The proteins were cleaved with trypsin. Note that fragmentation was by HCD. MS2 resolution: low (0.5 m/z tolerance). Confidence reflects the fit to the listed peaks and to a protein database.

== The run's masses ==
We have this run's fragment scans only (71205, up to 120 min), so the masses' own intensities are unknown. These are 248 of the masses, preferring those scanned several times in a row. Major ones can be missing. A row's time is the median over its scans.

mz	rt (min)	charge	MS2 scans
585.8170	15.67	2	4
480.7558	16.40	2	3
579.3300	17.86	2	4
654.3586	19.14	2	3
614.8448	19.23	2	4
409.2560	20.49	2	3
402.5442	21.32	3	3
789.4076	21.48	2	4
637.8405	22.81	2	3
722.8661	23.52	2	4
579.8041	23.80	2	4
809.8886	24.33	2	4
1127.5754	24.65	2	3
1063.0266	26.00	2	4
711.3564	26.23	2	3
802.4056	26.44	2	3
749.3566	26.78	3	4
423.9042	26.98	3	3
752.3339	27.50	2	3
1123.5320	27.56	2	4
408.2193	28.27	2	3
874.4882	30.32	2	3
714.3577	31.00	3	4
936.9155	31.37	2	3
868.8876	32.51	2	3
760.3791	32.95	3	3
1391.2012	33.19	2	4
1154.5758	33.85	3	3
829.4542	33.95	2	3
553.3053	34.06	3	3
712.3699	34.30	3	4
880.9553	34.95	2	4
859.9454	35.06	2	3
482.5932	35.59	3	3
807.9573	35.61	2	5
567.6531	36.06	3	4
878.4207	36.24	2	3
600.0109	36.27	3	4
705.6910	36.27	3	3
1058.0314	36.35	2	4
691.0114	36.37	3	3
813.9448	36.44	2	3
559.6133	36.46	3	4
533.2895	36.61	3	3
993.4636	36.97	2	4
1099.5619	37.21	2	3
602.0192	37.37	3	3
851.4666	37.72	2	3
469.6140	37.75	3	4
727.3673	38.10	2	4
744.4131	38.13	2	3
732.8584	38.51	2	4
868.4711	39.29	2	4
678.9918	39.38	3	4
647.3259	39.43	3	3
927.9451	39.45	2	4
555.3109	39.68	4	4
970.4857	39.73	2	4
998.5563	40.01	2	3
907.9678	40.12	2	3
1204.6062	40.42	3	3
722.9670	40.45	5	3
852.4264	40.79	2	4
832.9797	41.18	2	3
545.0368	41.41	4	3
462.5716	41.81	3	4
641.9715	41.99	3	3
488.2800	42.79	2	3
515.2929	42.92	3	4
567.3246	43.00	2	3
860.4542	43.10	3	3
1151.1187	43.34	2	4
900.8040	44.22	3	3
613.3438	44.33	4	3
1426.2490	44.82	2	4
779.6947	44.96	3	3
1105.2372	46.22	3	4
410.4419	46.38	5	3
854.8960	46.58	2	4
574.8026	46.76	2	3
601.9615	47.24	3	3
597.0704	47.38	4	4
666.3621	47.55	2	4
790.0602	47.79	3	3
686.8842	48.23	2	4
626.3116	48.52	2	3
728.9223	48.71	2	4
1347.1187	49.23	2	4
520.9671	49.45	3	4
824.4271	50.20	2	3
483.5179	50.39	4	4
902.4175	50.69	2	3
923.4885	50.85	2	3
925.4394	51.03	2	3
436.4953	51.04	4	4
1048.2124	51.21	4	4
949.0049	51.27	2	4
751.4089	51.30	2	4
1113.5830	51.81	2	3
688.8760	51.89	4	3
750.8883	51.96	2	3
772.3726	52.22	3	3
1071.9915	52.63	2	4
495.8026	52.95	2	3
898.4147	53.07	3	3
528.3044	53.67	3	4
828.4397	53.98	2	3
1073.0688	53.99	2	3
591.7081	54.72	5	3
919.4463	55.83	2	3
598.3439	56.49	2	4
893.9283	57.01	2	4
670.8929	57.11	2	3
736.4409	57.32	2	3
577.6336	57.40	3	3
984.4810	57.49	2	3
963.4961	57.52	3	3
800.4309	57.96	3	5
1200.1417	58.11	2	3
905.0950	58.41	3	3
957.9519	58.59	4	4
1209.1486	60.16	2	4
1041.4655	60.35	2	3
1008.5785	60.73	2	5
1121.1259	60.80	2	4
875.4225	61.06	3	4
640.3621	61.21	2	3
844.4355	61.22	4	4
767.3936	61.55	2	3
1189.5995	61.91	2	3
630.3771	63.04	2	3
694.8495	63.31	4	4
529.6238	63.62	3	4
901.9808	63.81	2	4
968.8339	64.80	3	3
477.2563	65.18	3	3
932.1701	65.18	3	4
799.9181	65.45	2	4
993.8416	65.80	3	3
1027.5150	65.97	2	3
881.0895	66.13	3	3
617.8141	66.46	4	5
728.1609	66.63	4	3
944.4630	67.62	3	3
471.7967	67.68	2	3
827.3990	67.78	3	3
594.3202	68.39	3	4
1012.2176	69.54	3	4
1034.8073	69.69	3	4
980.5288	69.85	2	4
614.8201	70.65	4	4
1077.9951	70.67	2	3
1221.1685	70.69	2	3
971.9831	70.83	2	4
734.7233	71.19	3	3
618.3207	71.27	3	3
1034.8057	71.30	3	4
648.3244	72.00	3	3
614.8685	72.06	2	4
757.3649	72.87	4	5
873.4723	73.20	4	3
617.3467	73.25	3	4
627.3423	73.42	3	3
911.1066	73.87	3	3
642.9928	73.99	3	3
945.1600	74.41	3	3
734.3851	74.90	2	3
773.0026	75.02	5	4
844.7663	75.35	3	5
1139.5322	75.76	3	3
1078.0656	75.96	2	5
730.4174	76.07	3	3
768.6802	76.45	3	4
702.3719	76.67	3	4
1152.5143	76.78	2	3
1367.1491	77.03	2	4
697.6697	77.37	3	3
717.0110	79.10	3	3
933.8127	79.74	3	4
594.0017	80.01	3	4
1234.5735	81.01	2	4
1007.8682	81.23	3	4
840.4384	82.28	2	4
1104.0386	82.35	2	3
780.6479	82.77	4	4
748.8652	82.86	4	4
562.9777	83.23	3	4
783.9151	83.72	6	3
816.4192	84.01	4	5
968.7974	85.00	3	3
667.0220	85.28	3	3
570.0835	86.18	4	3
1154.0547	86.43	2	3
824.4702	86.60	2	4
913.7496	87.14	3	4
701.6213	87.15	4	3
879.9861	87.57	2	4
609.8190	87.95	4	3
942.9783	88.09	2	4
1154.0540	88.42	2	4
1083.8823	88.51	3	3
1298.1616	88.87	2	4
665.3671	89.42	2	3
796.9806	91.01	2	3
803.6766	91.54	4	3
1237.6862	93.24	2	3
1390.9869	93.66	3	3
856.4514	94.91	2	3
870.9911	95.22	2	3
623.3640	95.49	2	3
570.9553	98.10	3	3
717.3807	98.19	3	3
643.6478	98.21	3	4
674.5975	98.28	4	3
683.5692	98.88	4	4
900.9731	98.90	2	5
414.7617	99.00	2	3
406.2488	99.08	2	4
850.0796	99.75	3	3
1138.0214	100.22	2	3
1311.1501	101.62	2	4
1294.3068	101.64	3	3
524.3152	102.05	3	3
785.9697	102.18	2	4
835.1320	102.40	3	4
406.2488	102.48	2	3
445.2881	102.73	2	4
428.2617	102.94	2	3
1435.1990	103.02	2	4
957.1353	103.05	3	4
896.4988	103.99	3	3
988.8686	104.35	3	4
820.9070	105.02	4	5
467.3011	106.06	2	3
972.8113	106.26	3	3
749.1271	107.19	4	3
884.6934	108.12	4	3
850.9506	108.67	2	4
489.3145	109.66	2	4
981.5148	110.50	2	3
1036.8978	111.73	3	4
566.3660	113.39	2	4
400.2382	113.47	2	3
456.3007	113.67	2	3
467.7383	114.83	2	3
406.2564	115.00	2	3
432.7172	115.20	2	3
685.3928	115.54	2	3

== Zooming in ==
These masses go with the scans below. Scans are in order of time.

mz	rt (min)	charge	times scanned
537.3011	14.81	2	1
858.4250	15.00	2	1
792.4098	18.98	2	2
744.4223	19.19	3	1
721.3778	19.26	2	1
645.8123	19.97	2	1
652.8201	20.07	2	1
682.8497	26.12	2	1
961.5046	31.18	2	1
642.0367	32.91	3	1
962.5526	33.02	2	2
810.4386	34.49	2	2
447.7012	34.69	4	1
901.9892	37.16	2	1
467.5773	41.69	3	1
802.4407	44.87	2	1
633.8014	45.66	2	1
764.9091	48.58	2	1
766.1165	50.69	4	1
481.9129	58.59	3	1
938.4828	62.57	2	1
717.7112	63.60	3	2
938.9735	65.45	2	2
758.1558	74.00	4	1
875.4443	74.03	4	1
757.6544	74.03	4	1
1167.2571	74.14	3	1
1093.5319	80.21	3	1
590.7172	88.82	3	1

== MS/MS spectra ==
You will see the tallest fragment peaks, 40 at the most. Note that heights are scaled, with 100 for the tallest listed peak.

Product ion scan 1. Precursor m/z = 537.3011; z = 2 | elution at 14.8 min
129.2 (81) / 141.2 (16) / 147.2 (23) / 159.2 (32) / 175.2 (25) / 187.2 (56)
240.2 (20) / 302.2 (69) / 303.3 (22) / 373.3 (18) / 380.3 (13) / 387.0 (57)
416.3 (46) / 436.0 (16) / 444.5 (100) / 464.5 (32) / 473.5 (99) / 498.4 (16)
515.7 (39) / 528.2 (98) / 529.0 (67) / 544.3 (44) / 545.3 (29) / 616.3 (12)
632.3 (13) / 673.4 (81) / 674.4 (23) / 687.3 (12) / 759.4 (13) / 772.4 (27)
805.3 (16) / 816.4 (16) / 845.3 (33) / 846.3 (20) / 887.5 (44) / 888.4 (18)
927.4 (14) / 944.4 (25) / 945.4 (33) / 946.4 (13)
Explained peaks: [(147.2, "y1"), (416.3, "y3"), (544.3, "y4"), (673.4, "y5"), (772.4, "y6"), (387.0, "y6^2"), (887.5, "y7"), (444.5, "y7^2"), (187.2, "b2"), (302.2, "b3"), (927.4, "b8"), (464.5, "b8^2"), (129.2, "y1-18"), (159.2, "a2"), (528.2, "precursor-18^2"), (674.4, "y5 iso1"), (888.4, "y7 iso1")]
Interpretation: GEDVEKLRK
Confidence: 99%

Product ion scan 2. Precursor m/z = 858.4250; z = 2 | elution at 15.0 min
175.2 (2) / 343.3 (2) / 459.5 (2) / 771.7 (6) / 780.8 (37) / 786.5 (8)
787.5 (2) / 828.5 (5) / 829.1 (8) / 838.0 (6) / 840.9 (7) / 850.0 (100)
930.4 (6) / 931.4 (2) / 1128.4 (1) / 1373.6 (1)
Explained peaks: [(175.2, "y1"), (459.5, "y4"), (930.4, "y8"), (780.8, "y15^2"), (343.3, "b3"), (786.5, "b8"), (787.5, "b8 iso1"), (931.4, "y8 iso1")]
Interpretation: RGESSGPDVSREGVQR
Confidence: 90%

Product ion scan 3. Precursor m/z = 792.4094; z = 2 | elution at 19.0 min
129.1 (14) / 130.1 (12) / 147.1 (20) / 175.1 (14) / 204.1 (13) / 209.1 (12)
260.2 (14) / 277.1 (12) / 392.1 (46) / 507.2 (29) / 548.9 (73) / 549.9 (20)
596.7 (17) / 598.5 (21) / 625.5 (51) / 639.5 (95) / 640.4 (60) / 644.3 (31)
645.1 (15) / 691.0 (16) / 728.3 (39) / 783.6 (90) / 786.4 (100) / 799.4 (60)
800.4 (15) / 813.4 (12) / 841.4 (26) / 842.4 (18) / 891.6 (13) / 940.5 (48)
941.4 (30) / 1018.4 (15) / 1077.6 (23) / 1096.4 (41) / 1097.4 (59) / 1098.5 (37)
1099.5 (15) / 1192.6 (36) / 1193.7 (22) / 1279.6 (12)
Explained peaks: [(147.1, "y1"), (204.1, "y2"), (392.1, "y4"), (507.2, "y5"), (644.3, "y6"), (842.4, "y8"), (841.4, "b7"), (940.5, "b8"), (1077.6, "b9"), (1192.6, "b10"), (596.7, "b10^2"), (625.5, "b11^2"), (691.0, "b12^2"), (129.1, "y1-18"), (277.1, "b2-17"), (813.4, "a7"), (783.6, "precursor-18^2"), (645.1, "y6 iso1"), (941.4, "b8 iso1"), (1193.7, "b10 iso1")]
Interpretation: HRATYIVVHDGMGK
Confidence: 99%

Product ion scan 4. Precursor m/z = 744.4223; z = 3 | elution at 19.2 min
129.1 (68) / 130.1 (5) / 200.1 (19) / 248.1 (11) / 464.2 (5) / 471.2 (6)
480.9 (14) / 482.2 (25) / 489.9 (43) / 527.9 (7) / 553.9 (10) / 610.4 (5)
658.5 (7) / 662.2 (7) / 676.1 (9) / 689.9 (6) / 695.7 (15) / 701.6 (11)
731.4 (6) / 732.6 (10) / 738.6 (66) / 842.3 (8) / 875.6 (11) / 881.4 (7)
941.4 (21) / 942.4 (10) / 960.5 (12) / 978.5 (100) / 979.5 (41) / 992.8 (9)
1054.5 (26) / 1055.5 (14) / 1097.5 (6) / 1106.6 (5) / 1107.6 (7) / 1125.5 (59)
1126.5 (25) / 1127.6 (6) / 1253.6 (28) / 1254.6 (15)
Explained peaks: [(248.1, "y2"), (482.2, "y4"), (610.4, "y5"), (881.4, "y8"), (978.5, "y9"), (489.9, "y9^2"), (1106.6, "y10"), (553.9, "y10^2"), (658.5, "y18^3"), (701.6, "y19^3"), (842.3, "b7"), (941.4, "b8"), (471.2, "b8^2"), (1054.5, "b9"), (527.9, "b9^2"), (1125.5, "b10"), (1253.6, "b11"), (676.1, "b12^2"), (875.6, "b16^2"), (992.8, "b18^2"), (662.2, "b18^3"), (129.1, "y1-18"), (960.5, "y9-18"), (1107.6, "b10-18"), (1097.5, "a10"), (738.6, "precursor-18^3"), (942.4, "b8 iso1"), (979.5, "y9 iso1"), (1055.5, "b9 iso1"), (1126.5, "b10 iso1"), (1254.6, "b11 iso1")]
Interpretation: EEIERGQVLAKPGTIKPHTK
Confidence: 90%

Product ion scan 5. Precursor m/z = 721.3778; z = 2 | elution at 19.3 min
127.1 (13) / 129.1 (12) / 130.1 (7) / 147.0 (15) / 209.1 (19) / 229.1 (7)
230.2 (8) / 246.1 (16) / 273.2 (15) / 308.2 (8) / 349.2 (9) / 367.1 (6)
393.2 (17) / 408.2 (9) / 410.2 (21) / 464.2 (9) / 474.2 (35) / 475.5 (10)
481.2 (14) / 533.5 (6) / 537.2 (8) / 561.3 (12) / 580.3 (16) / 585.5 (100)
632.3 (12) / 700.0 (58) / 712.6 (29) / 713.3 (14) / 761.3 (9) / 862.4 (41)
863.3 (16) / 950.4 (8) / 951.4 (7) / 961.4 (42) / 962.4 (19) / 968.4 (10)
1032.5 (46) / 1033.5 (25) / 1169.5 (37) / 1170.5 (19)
Explained peaks: [(147.0, "y1"), (246.1, "y2"), (474.2, "y4"), (561.3, "y5"), (632.3, "y6"), (761.3, "y7"), (862.4, "y8"), (961.4, "y9"), (1032.5, "y10"), (1169.5, "y11"), (585.5, "y11^2"), (273.2, "b2"), (410.2, "b3"), (481.2, "b4"), (580.3, "b5"), (968.4, "b9"), (533.5, "b10^2"), (129.1, "y1-18"), (229.1, "y2-17"), (393.2, "b3-17"), (464.2, "b4-17"), (950.4, "b9-18"), (712.6, "precursor-18^2"), (713.3, "precursor-17^2"), (863.3, "y8 iso1"), (962.4, "y9 iso1"), (1033.5, "y10 iso1"), (1170.5, "y11 iso1")]
Interpretation: TK[Carbamyl]HAVTEASPMVK
Confidence: 85%
Runners-up: [Carbamyl]-TKHAVTEASPMVK (5%)
Localization is not certain.

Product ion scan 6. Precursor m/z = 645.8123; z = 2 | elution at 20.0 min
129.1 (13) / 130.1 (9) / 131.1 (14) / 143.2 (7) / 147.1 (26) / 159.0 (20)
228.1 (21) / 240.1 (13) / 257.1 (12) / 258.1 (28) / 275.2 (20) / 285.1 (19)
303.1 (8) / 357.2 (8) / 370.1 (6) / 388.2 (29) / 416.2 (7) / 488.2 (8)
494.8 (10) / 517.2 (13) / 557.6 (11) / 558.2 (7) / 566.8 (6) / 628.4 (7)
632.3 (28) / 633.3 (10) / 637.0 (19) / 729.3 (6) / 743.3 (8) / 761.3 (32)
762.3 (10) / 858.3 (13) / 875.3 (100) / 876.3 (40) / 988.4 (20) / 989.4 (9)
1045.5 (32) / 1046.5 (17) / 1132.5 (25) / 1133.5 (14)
Explained peaks: [(147.1, "y1"), (275.2, "y2"), (388.2, "y3"), (517.2, "y4"), (632.3, "y5"), (761.3, "y6"), (875.3, "y7"), (988.4, "y8"), (494.8, "y8^2"), (1045.5, "y9"), (1132.5, "y10"), (566.8, "y10^2"), (159.0, "b2"), (303.1, "b4"), (416.2, "b5"), (129.1, "y1-18"), (257.1, "y2-18"), (258.1, "y2-17"), (370.1, "y3-18"), (743.3, "y6-18"), (858.3, "y7-17"), (228.1, "b3-18"), (285.1, "b4-18"), (131.1, "a2"), (637.0, "precursor-18^2"), (633.3, "y5 iso1"), (762.3, "y6 iso1"), (876.3, "y7 iso1"), (989.4, "y8 iso1"), (1046.5, "y9 iso1"), (1133.5, "y10 iso1")]
Interpretation: ASSGLNEDEIQK
Confidence: 99%

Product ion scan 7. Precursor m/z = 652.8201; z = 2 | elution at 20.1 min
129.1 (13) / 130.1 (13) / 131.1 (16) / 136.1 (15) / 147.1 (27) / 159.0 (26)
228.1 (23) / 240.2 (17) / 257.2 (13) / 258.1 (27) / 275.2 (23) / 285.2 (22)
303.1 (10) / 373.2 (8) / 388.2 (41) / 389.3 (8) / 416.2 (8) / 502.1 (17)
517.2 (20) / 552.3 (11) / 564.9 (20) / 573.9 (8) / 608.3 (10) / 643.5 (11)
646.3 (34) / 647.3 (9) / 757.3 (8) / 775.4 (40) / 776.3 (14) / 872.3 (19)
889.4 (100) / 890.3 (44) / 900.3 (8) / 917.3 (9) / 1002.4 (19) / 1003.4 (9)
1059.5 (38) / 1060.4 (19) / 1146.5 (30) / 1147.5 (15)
Explained peaks: no ion series assigned
Interpretation: unknown

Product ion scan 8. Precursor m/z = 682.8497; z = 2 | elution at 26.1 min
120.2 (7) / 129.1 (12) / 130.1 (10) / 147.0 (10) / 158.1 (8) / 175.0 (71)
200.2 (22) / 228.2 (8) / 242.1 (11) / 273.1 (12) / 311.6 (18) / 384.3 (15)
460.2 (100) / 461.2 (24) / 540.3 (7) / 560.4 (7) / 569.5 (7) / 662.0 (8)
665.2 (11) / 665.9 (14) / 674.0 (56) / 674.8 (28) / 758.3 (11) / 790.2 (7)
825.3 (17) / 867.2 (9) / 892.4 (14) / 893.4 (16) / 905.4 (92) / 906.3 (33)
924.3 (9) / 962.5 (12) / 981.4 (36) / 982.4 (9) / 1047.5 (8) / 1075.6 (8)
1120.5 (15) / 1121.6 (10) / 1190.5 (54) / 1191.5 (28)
Explained peaks: [(175.0, "y1"), (460.2, "y4"), (825.3, "y7"), (924.3, "y8"), (981.4, "y9"), (569.5, "y10^2"), (228.2, "b2"), (384.3, "b3"), (540.3, "b5"), (790.2, "b7"), (905.4, "b8"), (962.5, "b9"), (1075.6, "b10"), (1190.5, "b11"), (158.1, "y1-17"), (273.1, "y2-17"), (1120.5, "y10-17"), (560.4, "y10-18^2"), (200.2, "a2"), (1047.5, "a10"), (674.0, "precursor-18^2"), (461.2, "y4 iso1"), (906.3, "b8 iso1"), (982.4, "y9 iso1"), (1121.6, "y10-17 iso1"), (1191.5, "b11 iso1")]
Interpretation: NLRGVSYDGLDR
Confidence: 99%

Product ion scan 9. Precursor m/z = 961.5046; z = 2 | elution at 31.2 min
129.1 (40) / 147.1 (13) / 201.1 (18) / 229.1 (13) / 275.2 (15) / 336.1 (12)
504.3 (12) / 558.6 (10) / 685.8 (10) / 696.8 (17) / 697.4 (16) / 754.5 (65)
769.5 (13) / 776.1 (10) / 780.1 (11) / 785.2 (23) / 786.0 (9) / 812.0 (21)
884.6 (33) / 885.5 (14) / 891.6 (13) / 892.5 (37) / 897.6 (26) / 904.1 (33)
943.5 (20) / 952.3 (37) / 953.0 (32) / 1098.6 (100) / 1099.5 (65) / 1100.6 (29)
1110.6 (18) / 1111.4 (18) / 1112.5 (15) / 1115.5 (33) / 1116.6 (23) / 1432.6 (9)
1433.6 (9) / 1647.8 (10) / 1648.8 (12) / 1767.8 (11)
Explained peaks: [(147.1, "y1"), (275.2, "y2"), (504.3, "y5"), (696.8, "y13^2"), (754.5, "y14^2"), (812.0, "y15^2"), (904.1, "y17^2"), (229.1, "b2"), (1647.8, "b16"), (129.1, "y1-18"), (201.1, "a2"), (952.3, "precursor-18^2"), (1648.8, "b16 iso1")]
Interpretation: DLAN[Deamidated]DGYRAIQVTTGAKK
Confidence: 70%
Runners-up: DLANDGYRAIQ[Deamidated]VTTGAKK (15%)
Localization is not certain.

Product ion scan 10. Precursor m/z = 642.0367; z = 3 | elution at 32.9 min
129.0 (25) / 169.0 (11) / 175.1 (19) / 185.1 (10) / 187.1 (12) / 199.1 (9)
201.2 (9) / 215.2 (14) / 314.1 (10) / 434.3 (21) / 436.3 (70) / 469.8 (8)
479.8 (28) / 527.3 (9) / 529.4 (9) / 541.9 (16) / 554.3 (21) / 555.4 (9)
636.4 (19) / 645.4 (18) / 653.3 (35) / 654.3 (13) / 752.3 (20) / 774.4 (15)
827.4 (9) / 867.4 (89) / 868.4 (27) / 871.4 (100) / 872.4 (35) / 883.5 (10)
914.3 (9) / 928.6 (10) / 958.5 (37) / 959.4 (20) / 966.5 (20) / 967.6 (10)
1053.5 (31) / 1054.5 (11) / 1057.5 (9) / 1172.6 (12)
Explained peaks: [(175.1, "y1"), (645.4, "y5"), (774.4, "y6"), (871.4, "y7"), (436.3, "y7^2"), (958.5, "y8"), (479.8, "y8^2"), (1057.5, "y9"), (529.4, "y9^2"), (1172.6, "y10"), (636.4, "y11^2"), (554.3, "b5"), (653.3, "b6"), (752.3, "b7"), (867.4, "b8"), (434.3, "b8^2"), (966.5, "b9"), (1053.5, "b10"), (169.0, "b2-17"), (314.1, "a3"), (527.3, "b10^2 or y4-17"), (555.4, "b5 iso1"), (654.3, "b6 iso1"), (868.4, "b8 iso1"), (872.4, "y7 iso1"), (959.4, "y8 iso1"), (967.6, "b9 iso1"), (1054.5, "b10 iso1")]
Interpretation: ANRVLVVDVSPETQLKR
Confidence: 99%

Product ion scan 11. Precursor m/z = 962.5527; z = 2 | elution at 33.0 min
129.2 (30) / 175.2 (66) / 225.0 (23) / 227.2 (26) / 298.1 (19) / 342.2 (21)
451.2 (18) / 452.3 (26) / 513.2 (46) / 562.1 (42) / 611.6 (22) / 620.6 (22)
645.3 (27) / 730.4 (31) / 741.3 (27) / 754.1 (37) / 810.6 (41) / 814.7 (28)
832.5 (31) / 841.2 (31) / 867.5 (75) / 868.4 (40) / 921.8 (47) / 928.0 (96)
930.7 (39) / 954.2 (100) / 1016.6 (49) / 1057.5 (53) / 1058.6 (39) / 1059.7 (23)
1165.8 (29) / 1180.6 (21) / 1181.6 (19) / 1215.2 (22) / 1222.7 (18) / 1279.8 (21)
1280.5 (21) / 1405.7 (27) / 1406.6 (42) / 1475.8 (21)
The same neutral mass as scan 10, in a different charge state and at about the same time. The peaks in common include scan 10's b8, y1, y5 and y9.
Explained peaks: [(175.2, "y1"), (645.3, "y5"), (1057.5, "y9"), (342.2, "b3"), (867.5, "b8"), (1279.8, "b12"), (868.4, "b8 iso1"), (1058.6, "y9 iso1")]
Interpretation: ANRVLVVDVSPETQLKR
Confidence: 90%

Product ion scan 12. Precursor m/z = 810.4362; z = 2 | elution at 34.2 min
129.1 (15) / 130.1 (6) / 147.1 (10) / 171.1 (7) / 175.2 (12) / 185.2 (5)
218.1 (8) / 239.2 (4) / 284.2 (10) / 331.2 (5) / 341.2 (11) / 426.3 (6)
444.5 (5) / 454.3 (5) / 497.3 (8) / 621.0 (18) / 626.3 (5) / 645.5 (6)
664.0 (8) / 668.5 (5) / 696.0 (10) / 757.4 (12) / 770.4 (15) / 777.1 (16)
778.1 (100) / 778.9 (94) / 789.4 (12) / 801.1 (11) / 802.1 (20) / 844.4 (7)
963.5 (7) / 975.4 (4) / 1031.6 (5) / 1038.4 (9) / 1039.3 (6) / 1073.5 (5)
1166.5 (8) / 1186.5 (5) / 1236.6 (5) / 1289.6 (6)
Explained peaks: [(147.1, "y1"), (218.1, "y2"), (331.2, "y3"), (1038.4, "y10"), (1166.5, "y11"), (171.1, "b2"), (284.2, "b3"), (341.2, "b4"), (454.3, "b5"), (1289.6, "b13"), (645.5, "b13^2"), (129.1, "y1-18"), (963.5, "y9-18"), (426.3, "a5"), (1039.3, "y10 iso1")]
Interpretation: GLLGIKGTEM[Oxidation]SADIAK
Confidence: 99%

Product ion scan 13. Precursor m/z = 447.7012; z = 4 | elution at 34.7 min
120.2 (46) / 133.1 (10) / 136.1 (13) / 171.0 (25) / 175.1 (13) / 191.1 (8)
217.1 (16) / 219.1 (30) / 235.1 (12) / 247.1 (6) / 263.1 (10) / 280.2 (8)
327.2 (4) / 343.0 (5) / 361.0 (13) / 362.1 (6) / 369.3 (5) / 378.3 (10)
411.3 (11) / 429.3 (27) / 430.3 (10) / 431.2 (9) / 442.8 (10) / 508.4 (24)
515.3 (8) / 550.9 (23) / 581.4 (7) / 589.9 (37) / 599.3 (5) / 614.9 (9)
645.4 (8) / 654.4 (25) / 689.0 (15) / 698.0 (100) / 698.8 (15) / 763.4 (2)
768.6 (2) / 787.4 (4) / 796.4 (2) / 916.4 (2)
Explained peaks: [(175.1, "y1"), (361.0, "y3"), (599.3, "y5"), (378.3, "y6^2"), (442.8, "y7^2"), (589.9, "y9^2"), (654.4, "y10^2"), (698.0, "y11^2"), (763.4, "y12^2"), (263.1, "b2"), (645.4, "y10-18^2"), (689.0, "y11-18^2"), (235.1, "a2"), (508.4, "y8^2 or b8-18^2"), (120.2, "imm F"), (136.1, "imm Y")]
Interpretation: FDMSEYMERHTVSR
Confidence: 99%

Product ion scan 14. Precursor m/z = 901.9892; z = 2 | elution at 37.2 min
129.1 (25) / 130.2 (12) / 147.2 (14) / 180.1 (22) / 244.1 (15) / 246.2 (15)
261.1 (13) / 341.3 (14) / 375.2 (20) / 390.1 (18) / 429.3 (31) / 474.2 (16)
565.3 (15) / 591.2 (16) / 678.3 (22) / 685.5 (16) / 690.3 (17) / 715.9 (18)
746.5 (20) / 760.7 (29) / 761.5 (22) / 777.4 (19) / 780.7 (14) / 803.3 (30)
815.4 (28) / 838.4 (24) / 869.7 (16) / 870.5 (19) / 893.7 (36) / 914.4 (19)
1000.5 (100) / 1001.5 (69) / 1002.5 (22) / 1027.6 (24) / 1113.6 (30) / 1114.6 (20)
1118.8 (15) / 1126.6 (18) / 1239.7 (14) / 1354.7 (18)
Explained peaks: [(147.2, "y1"), (246.2, "y2"), (1000.5, "y11"), (1113.6, "y12"), (129.1, "b2"), (375.2, "b4"), (591.2, "b6"), (690.3, "b7"), (1001.5, "y11 iso1"), (1114.6, "y12 iso1")]
Interpretation: GAFVSEVLPGSGSAK[Acetyl]AGVK
Confidence: 30%

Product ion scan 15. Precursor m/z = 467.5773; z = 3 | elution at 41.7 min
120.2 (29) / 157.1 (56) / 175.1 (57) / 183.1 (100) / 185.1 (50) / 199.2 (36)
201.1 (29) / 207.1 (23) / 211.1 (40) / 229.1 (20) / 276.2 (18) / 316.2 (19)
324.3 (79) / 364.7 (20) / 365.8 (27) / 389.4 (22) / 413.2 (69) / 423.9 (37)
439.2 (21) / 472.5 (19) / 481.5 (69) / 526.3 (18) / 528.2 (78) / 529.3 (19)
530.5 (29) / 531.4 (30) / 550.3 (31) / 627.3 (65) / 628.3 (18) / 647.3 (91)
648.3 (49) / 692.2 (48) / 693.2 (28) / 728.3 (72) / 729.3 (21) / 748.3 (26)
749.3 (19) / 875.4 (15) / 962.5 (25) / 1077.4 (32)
Explained peaks: [(175.1, "y1"), (276.2, "y2"), (413.2, "y3"), (207.1, "y3^2"), (528.2, "y4"), (627.3, "y5"), (728.3, "y6"), (364.7, "y6^2"), (875.4, "y7"), (962.5, "y8"), (481.5, "y8^2"), (1077.4, "y9"), (211.1, "b2"), (324.3, "b3"), (439.2, "b4"), (526.3, "b5"), (157.1, "y1-18"), (183.1, "a2"), (120.2, "imm F"), (529.3, "y4 iso1"), (628.3, "y5 iso1"), (729.3, "y6 iso1")]
Interpretation: PLLDSFTVDHTR
Confidence: 99%

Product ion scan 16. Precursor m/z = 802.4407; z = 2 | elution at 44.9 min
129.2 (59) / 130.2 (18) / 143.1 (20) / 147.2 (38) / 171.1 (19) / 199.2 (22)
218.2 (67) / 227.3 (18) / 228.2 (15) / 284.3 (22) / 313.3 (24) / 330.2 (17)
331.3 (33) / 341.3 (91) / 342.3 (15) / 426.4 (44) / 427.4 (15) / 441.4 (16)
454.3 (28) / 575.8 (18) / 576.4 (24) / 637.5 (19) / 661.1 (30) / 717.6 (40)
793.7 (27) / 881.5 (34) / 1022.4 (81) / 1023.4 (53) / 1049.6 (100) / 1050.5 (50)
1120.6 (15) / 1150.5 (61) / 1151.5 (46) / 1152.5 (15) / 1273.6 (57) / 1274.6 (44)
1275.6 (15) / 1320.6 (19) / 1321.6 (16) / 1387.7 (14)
Relative to scan 12, the neutral mass is about 15.99 Da lighter. Recurring here: scan 12's b2, b3, b4, b5, y1, y2 and y3. Moved by the same mass, divided by the ion's charge: scan 12's b13 to 1273.6, b13^2 to 637.5, y10 to 1022.4, y11 to 1150.5.
Explained peaks: [(147.2, "y1"), (218.2, "y2"), (331.3, "y3"), (1022.4, "y10"), (1150.5, "y11"), (575.8, "y11^2"), (1320.6, "y13"), (661.1, "y13^2"), (717.6, "y14^2"), (171.1, "b2"), (284.3, "b3"), (341.3, "b4"), (454.3, "b5"), (1273.6, "b13"), (637.5, "b13^2"), (143.1, "a2"), (426.4, "a5"), (313.3, "a4 or y3-18"), (793.7, "precursor-18^2"), (1023.4, "y10 iso1"), (1151.5, "y11 iso1"), (1274.6, "b13 iso1"), (1321.6, "y13 iso1")]
Interpretation: GLLGIKGTEMSADIAK
Confidence: 99%

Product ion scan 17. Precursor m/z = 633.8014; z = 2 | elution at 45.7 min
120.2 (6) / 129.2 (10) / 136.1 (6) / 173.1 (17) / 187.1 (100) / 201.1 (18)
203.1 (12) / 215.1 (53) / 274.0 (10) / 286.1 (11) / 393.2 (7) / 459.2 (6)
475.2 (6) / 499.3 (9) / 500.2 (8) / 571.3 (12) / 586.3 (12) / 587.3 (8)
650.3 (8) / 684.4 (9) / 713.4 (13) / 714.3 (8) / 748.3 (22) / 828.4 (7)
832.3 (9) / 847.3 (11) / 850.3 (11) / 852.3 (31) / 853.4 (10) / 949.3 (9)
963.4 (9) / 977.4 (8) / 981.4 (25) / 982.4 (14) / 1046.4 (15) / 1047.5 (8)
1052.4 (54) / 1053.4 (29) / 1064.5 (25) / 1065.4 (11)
Explained peaks: [(203.1, "y2"), (650.3, "y6"), (852.3, "y8"), (981.4, "y9"), (1052.4, "y10"), (215.1, "b2"), (286.1, "b3"), (977.4, "b9"), (1064.5, "b10"), (748.3, "y7-17"), (963.4, "y9-18"), (1046.4, "b10-18"), (187.1, "a2"), (949.3, "a9"), (853.4, "y8 iso1"), (982.4, "y9 iso1"), (1053.4, "y10 iso1"), (1065.4, "b10 iso1")]
Interpretation: DVAESDRGFSLA
Confidence: 99%

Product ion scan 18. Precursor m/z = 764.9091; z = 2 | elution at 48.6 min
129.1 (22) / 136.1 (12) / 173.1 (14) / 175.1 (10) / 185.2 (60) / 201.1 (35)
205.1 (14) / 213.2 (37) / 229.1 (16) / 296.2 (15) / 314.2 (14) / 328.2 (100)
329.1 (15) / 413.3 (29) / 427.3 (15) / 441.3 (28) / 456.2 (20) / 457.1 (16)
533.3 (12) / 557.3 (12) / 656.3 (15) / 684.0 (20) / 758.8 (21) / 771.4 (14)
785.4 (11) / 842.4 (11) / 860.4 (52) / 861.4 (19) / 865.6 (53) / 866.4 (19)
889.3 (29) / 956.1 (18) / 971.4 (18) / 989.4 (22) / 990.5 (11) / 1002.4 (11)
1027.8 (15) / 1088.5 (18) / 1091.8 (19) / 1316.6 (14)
Explained peaks: [(205.1, "y2"), (533.3, "y5"), (860.4, "y8"), (989.4, "y9"), (1088.5, "y10"), (1316.6, "y12"), (213.2, "b2"), (328.2, "b3"), (441.3, "b4"), (842.4, "y8-18"), (971.4, "y9-18"), (185.2, "a2"), (413.3, "a4"), (861.4, "y8 iso1"), (990.5, "y9 iso1")]
Interpretation: LVDIVEPTEKTVDA
Confidence: 99%

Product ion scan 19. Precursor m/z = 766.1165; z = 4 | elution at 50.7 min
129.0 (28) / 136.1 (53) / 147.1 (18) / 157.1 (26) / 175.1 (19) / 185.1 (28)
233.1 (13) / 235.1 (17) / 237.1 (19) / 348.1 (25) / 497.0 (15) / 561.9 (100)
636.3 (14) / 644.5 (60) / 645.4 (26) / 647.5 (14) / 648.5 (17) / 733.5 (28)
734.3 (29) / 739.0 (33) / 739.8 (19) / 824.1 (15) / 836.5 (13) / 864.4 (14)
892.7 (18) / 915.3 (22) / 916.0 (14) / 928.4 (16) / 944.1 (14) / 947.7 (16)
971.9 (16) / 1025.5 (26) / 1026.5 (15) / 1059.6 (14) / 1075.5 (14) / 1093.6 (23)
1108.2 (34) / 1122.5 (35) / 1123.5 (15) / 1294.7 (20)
Explained peaks: [(147.1, "y1"), (734.3, "y7"), (928.4, "y9"), (1025.5, "y10"), (1122.5, "y11"), (561.9, "y11^2"), (1294.7, "y13"), (1059.6, "y20^2"), (1108.2, "y21^2"), (739.0, "y21^3"), (185.1, "b2"), (129.0, "y1-18"), (157.1, "a2"), (175.1, "y3^2 or b3^2"), (348.1, "y3 or b3"), (136.1, "imm Y"), (1026.5, "y10 iso1"), (1123.5, "y11 iso1")]
Interpretation: SPYSTFYPPYHSPELATPPGHGTLDNSK with an M+1 precursor
Confidence: 90%

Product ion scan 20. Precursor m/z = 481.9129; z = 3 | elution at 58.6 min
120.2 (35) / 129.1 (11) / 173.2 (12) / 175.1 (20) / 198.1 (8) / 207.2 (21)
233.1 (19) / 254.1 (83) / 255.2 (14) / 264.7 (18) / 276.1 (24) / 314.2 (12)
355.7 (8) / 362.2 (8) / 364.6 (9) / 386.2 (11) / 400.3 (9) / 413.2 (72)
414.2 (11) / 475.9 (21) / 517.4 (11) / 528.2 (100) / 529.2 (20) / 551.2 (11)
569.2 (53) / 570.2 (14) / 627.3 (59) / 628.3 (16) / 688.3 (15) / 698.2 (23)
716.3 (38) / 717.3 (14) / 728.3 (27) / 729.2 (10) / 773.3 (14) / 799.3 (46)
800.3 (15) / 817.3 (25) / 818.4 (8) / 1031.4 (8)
Relative to scan 15, this peptide measures about 43.01 Da heavier. Shared peaks include that scan's y1, y2, y3, y3^2, y4, y5, y6 and y6^2. Moved by the same mass: that scan's b2 to 254.1, b5 to 569.2.
Explained peaks: [(175.1, "y1"), (276.1, "y2"), (413.2, "y3"), (207.2, "y3^2"), (528.2, "y4"), (264.7, "y4^2"), (627.3, "y5"), (314.2, "y5^2"), (728.3, "y6"), (364.6, "y6^2"), (254.1, "b2"), (569.2, "b5"), (716.3, "b6"), (817.3, "b7"), (1031.4, "b9"), (198.1, "y3-18^2"), (355.7, "y6-18^2"), (551.2, "b5-18"), (400.3, "b7-18^2"), (475.9, "precursor-18^3"), (120.2, "imm F"), (414.2, "y3 iso1"), (529.2, "y4 iso1"), (570.2, "b5 iso1"), (628.3, "y5 iso1"), (717.3, "b6 iso1"), (729.2, "y6 iso1"), (818.4, "b7 iso1")]
Interpretation: [Carbamyl]-PLLDSFTVDHTR
Confidence: 90%

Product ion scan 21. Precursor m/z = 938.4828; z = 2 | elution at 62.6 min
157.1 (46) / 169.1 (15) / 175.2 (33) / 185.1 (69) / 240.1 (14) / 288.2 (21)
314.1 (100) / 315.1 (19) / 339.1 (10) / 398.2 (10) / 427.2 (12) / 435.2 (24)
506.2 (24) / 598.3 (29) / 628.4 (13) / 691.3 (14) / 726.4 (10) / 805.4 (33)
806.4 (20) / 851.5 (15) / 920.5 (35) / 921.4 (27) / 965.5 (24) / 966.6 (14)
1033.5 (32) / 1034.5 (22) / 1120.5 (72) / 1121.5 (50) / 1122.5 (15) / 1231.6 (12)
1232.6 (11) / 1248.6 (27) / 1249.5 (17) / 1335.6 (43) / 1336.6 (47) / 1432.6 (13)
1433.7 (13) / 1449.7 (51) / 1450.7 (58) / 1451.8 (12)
Explained peaks: [(175.2, "y1"), (288.2, "y2"), (435.2, "y3"), (506.2, "y4"), (691.3, "y6"), (805.4, "y7"), (920.5, "y8"), (1033.5, "y9"), (1120.5, "y10"), (1248.6, "y11"), (1335.6, "y12"), (1449.7, "y13"), (185.1, "b2"), (314.1, "b3"), (427.2, "b4"), (628.4, "b6"), (1231.6, "y11-17"), (1432.6, "y13-17"), (157.1, "a2"), (806.4, "y7 iso1"), (1034.5, "y9 iso1"), (1121.5, "y10 iso1"), (1232.6, "y11-17 iso1"), (1249.5, "y11 iso1"), (1433.7, "y13-17 iso1"), (1450.7, "y13 iso1")]
Interpretation: ALEINSQSLDNNAAFIR
Confidence: 99%

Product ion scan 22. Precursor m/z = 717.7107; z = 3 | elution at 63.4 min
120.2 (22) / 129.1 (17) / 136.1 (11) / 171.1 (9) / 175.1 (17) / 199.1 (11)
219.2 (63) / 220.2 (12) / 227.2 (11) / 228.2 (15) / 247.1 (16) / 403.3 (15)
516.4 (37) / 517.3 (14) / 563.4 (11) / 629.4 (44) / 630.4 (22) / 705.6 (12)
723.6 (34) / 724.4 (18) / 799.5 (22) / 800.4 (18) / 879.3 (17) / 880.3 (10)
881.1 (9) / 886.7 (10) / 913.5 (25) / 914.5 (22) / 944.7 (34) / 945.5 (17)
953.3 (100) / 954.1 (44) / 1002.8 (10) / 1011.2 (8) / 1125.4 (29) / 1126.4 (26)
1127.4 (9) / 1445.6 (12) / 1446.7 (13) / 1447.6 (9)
Explained peaks: [(175.1, "y1"), (403.3, "y3"), (516.4, "y4"), (629.4, "y5"), (799.5, "y7"), (913.5, "y8"), (953.3, "y17^2"), (1002.8, "y18^2"), (247.1, "b2"), (1125.4, "b10"), (563.4, "b10^2"), (705.6, "b13^2"), (219.2, "a2"), (136.1, "imm Y"), (517.3, "y4 iso1"), (630.4, "y5 iso1"), (1126.4, "b10 iso1")]
Interpretation: FVSNERGGYDINGLILVER
Confidence: 99%

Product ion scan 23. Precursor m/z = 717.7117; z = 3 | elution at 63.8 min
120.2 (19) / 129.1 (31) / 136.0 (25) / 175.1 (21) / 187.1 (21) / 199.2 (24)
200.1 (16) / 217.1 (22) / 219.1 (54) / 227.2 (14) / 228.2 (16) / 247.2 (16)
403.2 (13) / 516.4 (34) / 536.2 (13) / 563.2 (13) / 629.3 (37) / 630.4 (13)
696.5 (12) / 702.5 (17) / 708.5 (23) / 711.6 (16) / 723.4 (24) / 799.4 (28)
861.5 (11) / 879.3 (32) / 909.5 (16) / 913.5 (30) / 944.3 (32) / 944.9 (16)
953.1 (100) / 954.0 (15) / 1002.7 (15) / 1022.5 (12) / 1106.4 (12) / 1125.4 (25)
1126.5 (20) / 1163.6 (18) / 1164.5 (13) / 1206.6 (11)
The same precursor as scan 22 and at about the same time. Recurring here: that scan's y1, y3, y4, y5, y7, y8, y17^2 and y18^2.
Explained peaks: [(175.1, "y1"), (403.2, "y3"), (516.4, "y4"), (629.3, "y5"), (799.4, "y7"), (913.5, "y8"), (909.5, "y16^2"), (953.1, "y17^2"), (1002.7, "y18^2"), (247.2, "b2"), (1125.4, "b10"), (563.2, "b10^2"), (696.5, "b13-18^2"), (219.1, "a2"), (136.0, "imm Y"), (630.4, "y5 iso1"), (1126.5, "b10 iso1")]
Interpretation: FVSNERGGYDINGLILVER
Confidence: 99%

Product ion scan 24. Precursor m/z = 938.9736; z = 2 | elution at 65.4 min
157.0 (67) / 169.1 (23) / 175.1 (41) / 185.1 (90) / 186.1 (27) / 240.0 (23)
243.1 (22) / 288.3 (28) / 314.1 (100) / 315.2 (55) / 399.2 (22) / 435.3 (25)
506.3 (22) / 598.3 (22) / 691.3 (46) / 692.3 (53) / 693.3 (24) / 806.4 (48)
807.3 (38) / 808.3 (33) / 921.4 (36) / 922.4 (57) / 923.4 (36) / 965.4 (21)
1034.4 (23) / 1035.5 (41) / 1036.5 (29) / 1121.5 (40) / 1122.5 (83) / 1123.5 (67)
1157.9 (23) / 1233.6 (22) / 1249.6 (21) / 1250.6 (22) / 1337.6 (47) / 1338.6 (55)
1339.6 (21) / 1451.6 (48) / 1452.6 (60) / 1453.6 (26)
Relative to scan 21, the neutral mass is about 0.98 Da heavier. The peaks in common include that scan's b2, b3, y1, y2, y3, y4 and y6.
Explained peaks: [(175.1, "y1"), (288.3, "y2"), (435.3, "y3"), (506.3, "y4"), (691.3, "y6"), (806.4, "y7"), (921.4, "y8"), (1034.4, "y9"), (1121.5, "y10"), (1249.6, "y11"), (185.1, "b2"), (314.1, "b3"), (399.2, "a4"), (157.0, "a2 or y1-18")]
Interpretation: ALEINSQSLDN[Deamidated]NAAFIR
Confidence: 85%
Runners-up: ALEINSQSLDNN[Deamidated]AAFIR (10%)
Localization is not certain.

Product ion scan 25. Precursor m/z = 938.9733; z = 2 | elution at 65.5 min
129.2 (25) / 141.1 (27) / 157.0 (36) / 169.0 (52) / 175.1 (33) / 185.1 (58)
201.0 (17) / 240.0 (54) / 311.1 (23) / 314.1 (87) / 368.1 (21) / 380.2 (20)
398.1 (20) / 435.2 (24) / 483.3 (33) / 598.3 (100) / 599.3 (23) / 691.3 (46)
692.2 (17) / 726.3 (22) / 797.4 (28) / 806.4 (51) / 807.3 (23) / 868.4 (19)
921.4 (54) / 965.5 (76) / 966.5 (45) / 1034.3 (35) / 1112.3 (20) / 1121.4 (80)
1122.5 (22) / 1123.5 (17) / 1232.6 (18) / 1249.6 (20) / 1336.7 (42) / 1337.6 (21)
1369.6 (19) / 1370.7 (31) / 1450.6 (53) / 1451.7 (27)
Same precursor as scan 24 and at about the same time. Recurring here: scan 24's y1, y3, y6, y7, y8, y9, y10 and y11.
Explained peaks: [(175.1, "y1"), (435.2, "y3"), (691.3, "y6"), (806.4, "y7"), (921.4, "y8"), (1034.3, "y9"), (1121.4, "y10"), (1249.6, "y11"), (1336.7, "y12"), (1450.6, "y13"), (726.3, "y13^2"), (185.1, "b2"), (314.1, "b3"), (1232.6, "y11-17"), (157.0, "a2"), (692.2, "y6 iso1"), (807.3, "y7 iso1"), (1122.5, "y10 iso1"), (1337.6, "y12 iso1"), (1451.7, "y13 iso1")]
Interpretation: ALEINSQSLDN[Deamidated]NAAFIR
Confidence: 85%
Runners-up: ALEINSQSLDNN[Deamidated]AAFIR (15%)
Localization is not certain.

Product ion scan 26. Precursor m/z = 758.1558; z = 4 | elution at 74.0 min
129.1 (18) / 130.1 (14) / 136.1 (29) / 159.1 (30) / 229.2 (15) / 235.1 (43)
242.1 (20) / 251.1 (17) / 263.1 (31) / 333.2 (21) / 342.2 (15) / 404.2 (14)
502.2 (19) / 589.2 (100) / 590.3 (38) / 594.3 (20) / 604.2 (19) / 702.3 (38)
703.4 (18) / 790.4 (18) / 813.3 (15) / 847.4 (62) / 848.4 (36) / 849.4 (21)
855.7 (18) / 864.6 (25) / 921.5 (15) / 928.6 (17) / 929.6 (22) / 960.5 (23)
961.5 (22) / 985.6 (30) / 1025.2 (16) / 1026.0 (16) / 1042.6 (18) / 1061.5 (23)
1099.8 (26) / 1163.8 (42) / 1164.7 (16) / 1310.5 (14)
Explained peaks: [(502.2, "y4"), (589.2, "y5"), (864.6, "y15^2"), (929.6, "y25^3"), (242.1, "b2"), (594.3, "b11^2"), (928.6, "b17^2"), (1099.8, "b20^2"), (702.3, "y6 or b6"), (1163.8, "y21^2 or b21^2"), (590.3, "y5 iso1")]
Interpretation: IQNAFKEVADALALRQSLNDQISAQQR with an M+2 precursor
Confidence: 75%
Runners-up: IQNAFKEVADALALRQSLN[Deamidated]DQISAQQR with an M+1 precursor (5%)
Deamidation and a 13C precursor both add about 1 Da.

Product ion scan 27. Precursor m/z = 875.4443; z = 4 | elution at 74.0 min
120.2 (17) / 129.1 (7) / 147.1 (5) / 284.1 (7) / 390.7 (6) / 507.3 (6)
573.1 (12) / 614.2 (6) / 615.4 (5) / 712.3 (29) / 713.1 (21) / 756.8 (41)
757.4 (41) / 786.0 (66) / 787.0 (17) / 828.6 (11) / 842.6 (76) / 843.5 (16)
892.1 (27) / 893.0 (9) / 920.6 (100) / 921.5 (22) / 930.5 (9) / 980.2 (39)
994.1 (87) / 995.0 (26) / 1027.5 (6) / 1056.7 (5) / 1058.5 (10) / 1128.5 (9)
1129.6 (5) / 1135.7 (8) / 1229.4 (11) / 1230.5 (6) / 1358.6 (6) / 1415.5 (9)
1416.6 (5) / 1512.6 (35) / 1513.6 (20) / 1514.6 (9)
Explained peaks: [(147.1, "y1"), (507.3, "y4"), (1027.5, "y8"), (1128.5, "y9"), (1229.4, "y10"), (1415.5, "y12"), (1512.6, "y13"), (756.8, "y13^2"), (573.1, "y15^3"), (390.7, "b7^2"), (712.3, "b13^2"), (786.0, "b14^2"), (842.6, "b15^2"), (892.1, "b16^2"), (920.6, "b17^2"), (614.2, "b17^3"), (994.1, "b18^2"), (1135.7, "b21^2"), (129.1, "y1-18"), (120.2, "imm F"), (1129.6, "y9 iso1"), (1416.6, "y12 iso1"), (1513.6, "y13 iso1")]
Interpretation: LRAARPDIQISSDFIVGFPGETTEDFEKTMK
Confidence: 99%

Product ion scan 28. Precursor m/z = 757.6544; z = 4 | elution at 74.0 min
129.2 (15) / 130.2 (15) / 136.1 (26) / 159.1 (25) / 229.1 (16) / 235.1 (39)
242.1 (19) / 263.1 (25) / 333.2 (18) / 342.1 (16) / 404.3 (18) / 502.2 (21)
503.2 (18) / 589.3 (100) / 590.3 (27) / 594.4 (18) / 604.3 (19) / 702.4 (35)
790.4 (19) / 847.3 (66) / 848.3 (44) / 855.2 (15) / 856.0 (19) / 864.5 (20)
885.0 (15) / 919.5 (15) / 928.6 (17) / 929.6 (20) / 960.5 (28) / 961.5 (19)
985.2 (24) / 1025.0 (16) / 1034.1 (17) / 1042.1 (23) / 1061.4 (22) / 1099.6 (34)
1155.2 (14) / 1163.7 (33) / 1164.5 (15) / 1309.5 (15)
Explained peaks: [(502.2, "y4"), (589.3, "y5"), (864.5, "y15^2"), (929.6, "y25^3"), (242.1, "b2"), (594.4, "b11^2"), (885.0, "b16^2"), (928.6, "b17^2"), (985.2, "b18^2"), (1042.1, "b19^2"), (919.5, "b17-18^2"), (702.4, "y6 or b6"), (1163.7, "y21^2 or b21^2"), (590.3, "y5 iso1")]
Interpretation: IQNAFKEVADALALRQSLNDQISAQQR
Confidence: 90%

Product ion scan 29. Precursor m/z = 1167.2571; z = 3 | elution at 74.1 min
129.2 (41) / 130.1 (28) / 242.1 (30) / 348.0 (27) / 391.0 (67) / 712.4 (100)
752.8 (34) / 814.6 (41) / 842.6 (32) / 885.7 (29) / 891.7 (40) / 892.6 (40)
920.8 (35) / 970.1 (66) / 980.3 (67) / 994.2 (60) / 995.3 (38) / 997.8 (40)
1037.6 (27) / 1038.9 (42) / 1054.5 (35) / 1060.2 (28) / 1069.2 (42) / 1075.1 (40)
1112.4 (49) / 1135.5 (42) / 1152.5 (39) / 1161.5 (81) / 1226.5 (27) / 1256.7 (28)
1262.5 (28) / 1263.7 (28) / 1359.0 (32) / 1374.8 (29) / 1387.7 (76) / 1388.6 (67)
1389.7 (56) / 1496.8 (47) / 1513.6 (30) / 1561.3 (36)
Explained peaks: [(1038.9, "y18^2"), (391.0, "b7^2"), (712.4, "b13^2"), (842.6, "b15^2"), (920.8, "b17^2"), (994.2, "b18^2"), (1135.5, "b21^2"), (1359.0, "b25^2"), (1496.8, "b27^2"), (129.2, "y1-18"), (242.1, "a2")]
Interpretation: LRAARPDIQISSDFIVGFPGETTEDFEKTMK with an M+1 precursor
Confidence: 90%

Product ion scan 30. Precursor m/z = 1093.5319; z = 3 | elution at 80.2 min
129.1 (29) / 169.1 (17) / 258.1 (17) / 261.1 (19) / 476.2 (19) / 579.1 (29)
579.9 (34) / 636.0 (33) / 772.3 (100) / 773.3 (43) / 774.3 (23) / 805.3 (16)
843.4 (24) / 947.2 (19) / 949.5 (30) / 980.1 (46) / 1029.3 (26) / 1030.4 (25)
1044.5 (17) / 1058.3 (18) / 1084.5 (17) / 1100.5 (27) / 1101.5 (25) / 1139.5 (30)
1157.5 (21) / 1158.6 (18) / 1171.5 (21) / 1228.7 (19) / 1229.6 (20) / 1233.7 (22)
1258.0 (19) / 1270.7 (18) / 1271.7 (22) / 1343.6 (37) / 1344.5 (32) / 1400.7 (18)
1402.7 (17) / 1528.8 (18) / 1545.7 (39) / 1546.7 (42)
Explained peaks: [(476.2, "y4"), (772.3, "y7"), (843.4, "y8"), (1029.3, "y10"), (1100.5, "y11"), (1171.5, "y12"), (1228.7, "y13"), (1343.6, "y14"), (1546.7, "y31^2"), (1044.5, "b11"), (1157.5, "b12"), (579.1, "b12^2"), (1270.7, "b13"), (636.0, "b13^2"), (129.1, "y1-18"), (169.1, "b2-18"), (1139.5, "b12-18"), (258.1, "a3 or y2-18"), (773.3, "y7 iso1"), (1158.6, "b12 iso1"), (1344.5, "y14 iso1")]
Interpretation: VSVGDKTQTGALIMIFDSADGAADAAPAQAEEK with an M+1 precursor
Confidence: 35%
Runners-up: VSVGDKTQ[Deamidated]TGALIMIFDSADGAADAAPAQAEEK (30%)
Deamidation and a 13C precursor both add about 1 Da.

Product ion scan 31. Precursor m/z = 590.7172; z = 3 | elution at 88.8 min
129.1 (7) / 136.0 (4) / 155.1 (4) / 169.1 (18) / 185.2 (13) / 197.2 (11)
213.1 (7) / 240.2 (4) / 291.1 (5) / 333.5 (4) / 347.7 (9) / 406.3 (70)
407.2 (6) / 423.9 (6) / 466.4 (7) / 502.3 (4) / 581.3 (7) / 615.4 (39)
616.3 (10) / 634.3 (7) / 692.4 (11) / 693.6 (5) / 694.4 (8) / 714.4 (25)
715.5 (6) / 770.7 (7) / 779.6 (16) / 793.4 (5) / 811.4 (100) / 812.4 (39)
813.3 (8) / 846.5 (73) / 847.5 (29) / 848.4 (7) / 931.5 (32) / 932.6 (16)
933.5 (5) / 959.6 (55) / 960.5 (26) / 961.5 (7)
Explained peaks: [(502.3, "y4"), (615.4, "y5"), (714.4, "y6"), (811.4, "y7"), (406.3, "y7^2"), (779.6, "y14^2"), (692.4, "b6"), (846.5, "b8"), (423.9, "b8^2"), (959.6, "b9"), (793.4, "y7-18"), (185.2, "a2"), (616.3, "y5 iso1"), (693.6, "b6 iso1"), (715.5, "y6 iso1"), (812.4, "y7 iso1"), (847.5, "b8 iso1"), (960.5, "b9 iso1")]
Interpretation: IVIRPLPGLPVIRDLV
Confidence: 99%

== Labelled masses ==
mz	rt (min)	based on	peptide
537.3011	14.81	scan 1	GEDVEKLRK
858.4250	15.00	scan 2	RGESSGPDVSREGVQR
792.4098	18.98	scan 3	HRATYIVVHDGMGK
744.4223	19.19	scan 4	EEIERGQVLAKPGTIKPHTK
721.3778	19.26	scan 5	TK[Carbamyl]HAVTEASPMVK (site uncertain)
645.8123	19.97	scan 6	ASSGLNEDEIQK
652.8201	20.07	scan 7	unknown
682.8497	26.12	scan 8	NLRGVSYDGLDR
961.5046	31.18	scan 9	DLAN[Deamidated]DGYRAIQVTTGAKK (site uncertain)
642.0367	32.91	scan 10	ANRVLVVDVSPETQLKR
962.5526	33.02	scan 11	ANRVLVVDVSPETQLKR
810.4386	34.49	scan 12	GLLGIKGTEM[Oxidation]SADIAK
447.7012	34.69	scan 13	FDMSEYMERHTVSR
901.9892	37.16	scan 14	GAFVSEVLPGSGSAK[Acetyl]AGVK (only a guess)
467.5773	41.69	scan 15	PLLDSFTVDHTR
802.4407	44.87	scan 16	GLLGIKGTEMSADIAK
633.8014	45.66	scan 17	DVAESDRGFSLA
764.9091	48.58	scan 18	LVDIVEPTEKTVDA
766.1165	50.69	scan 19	SPYSTFYPPYHSPELATPPGHGTLDNSK with an M+1 precursor
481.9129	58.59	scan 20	[Carbamyl]-PLLDSFTVDHTR
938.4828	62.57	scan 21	ALEINSQSLDNNAAFIR
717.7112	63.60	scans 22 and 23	FVSNERGGYDINGLILVER
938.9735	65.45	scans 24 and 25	ALEINSQSLDN[Deamidated]NAAFIR (site uncertain)
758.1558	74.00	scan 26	IQNAFKEVADALALRQSLNDQISAQQR with an M+2 precursor (uncertain)
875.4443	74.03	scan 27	LRAARPDIQISSDFIVGFPGETTEDFEKTMK
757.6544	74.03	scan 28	IQNAFKEVADALALRQSLNDQISAQQR
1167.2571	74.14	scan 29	LRAARPDIQISSDFIVGFPGETTEDFEKTMK with an M+1 precursor
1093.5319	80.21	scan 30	VSVGDKTQTGALIMIFDSADGAADAAPAQAEEK with an M+1 precursor (only a guess)
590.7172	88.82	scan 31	IVIRPLPGLPVIRDLV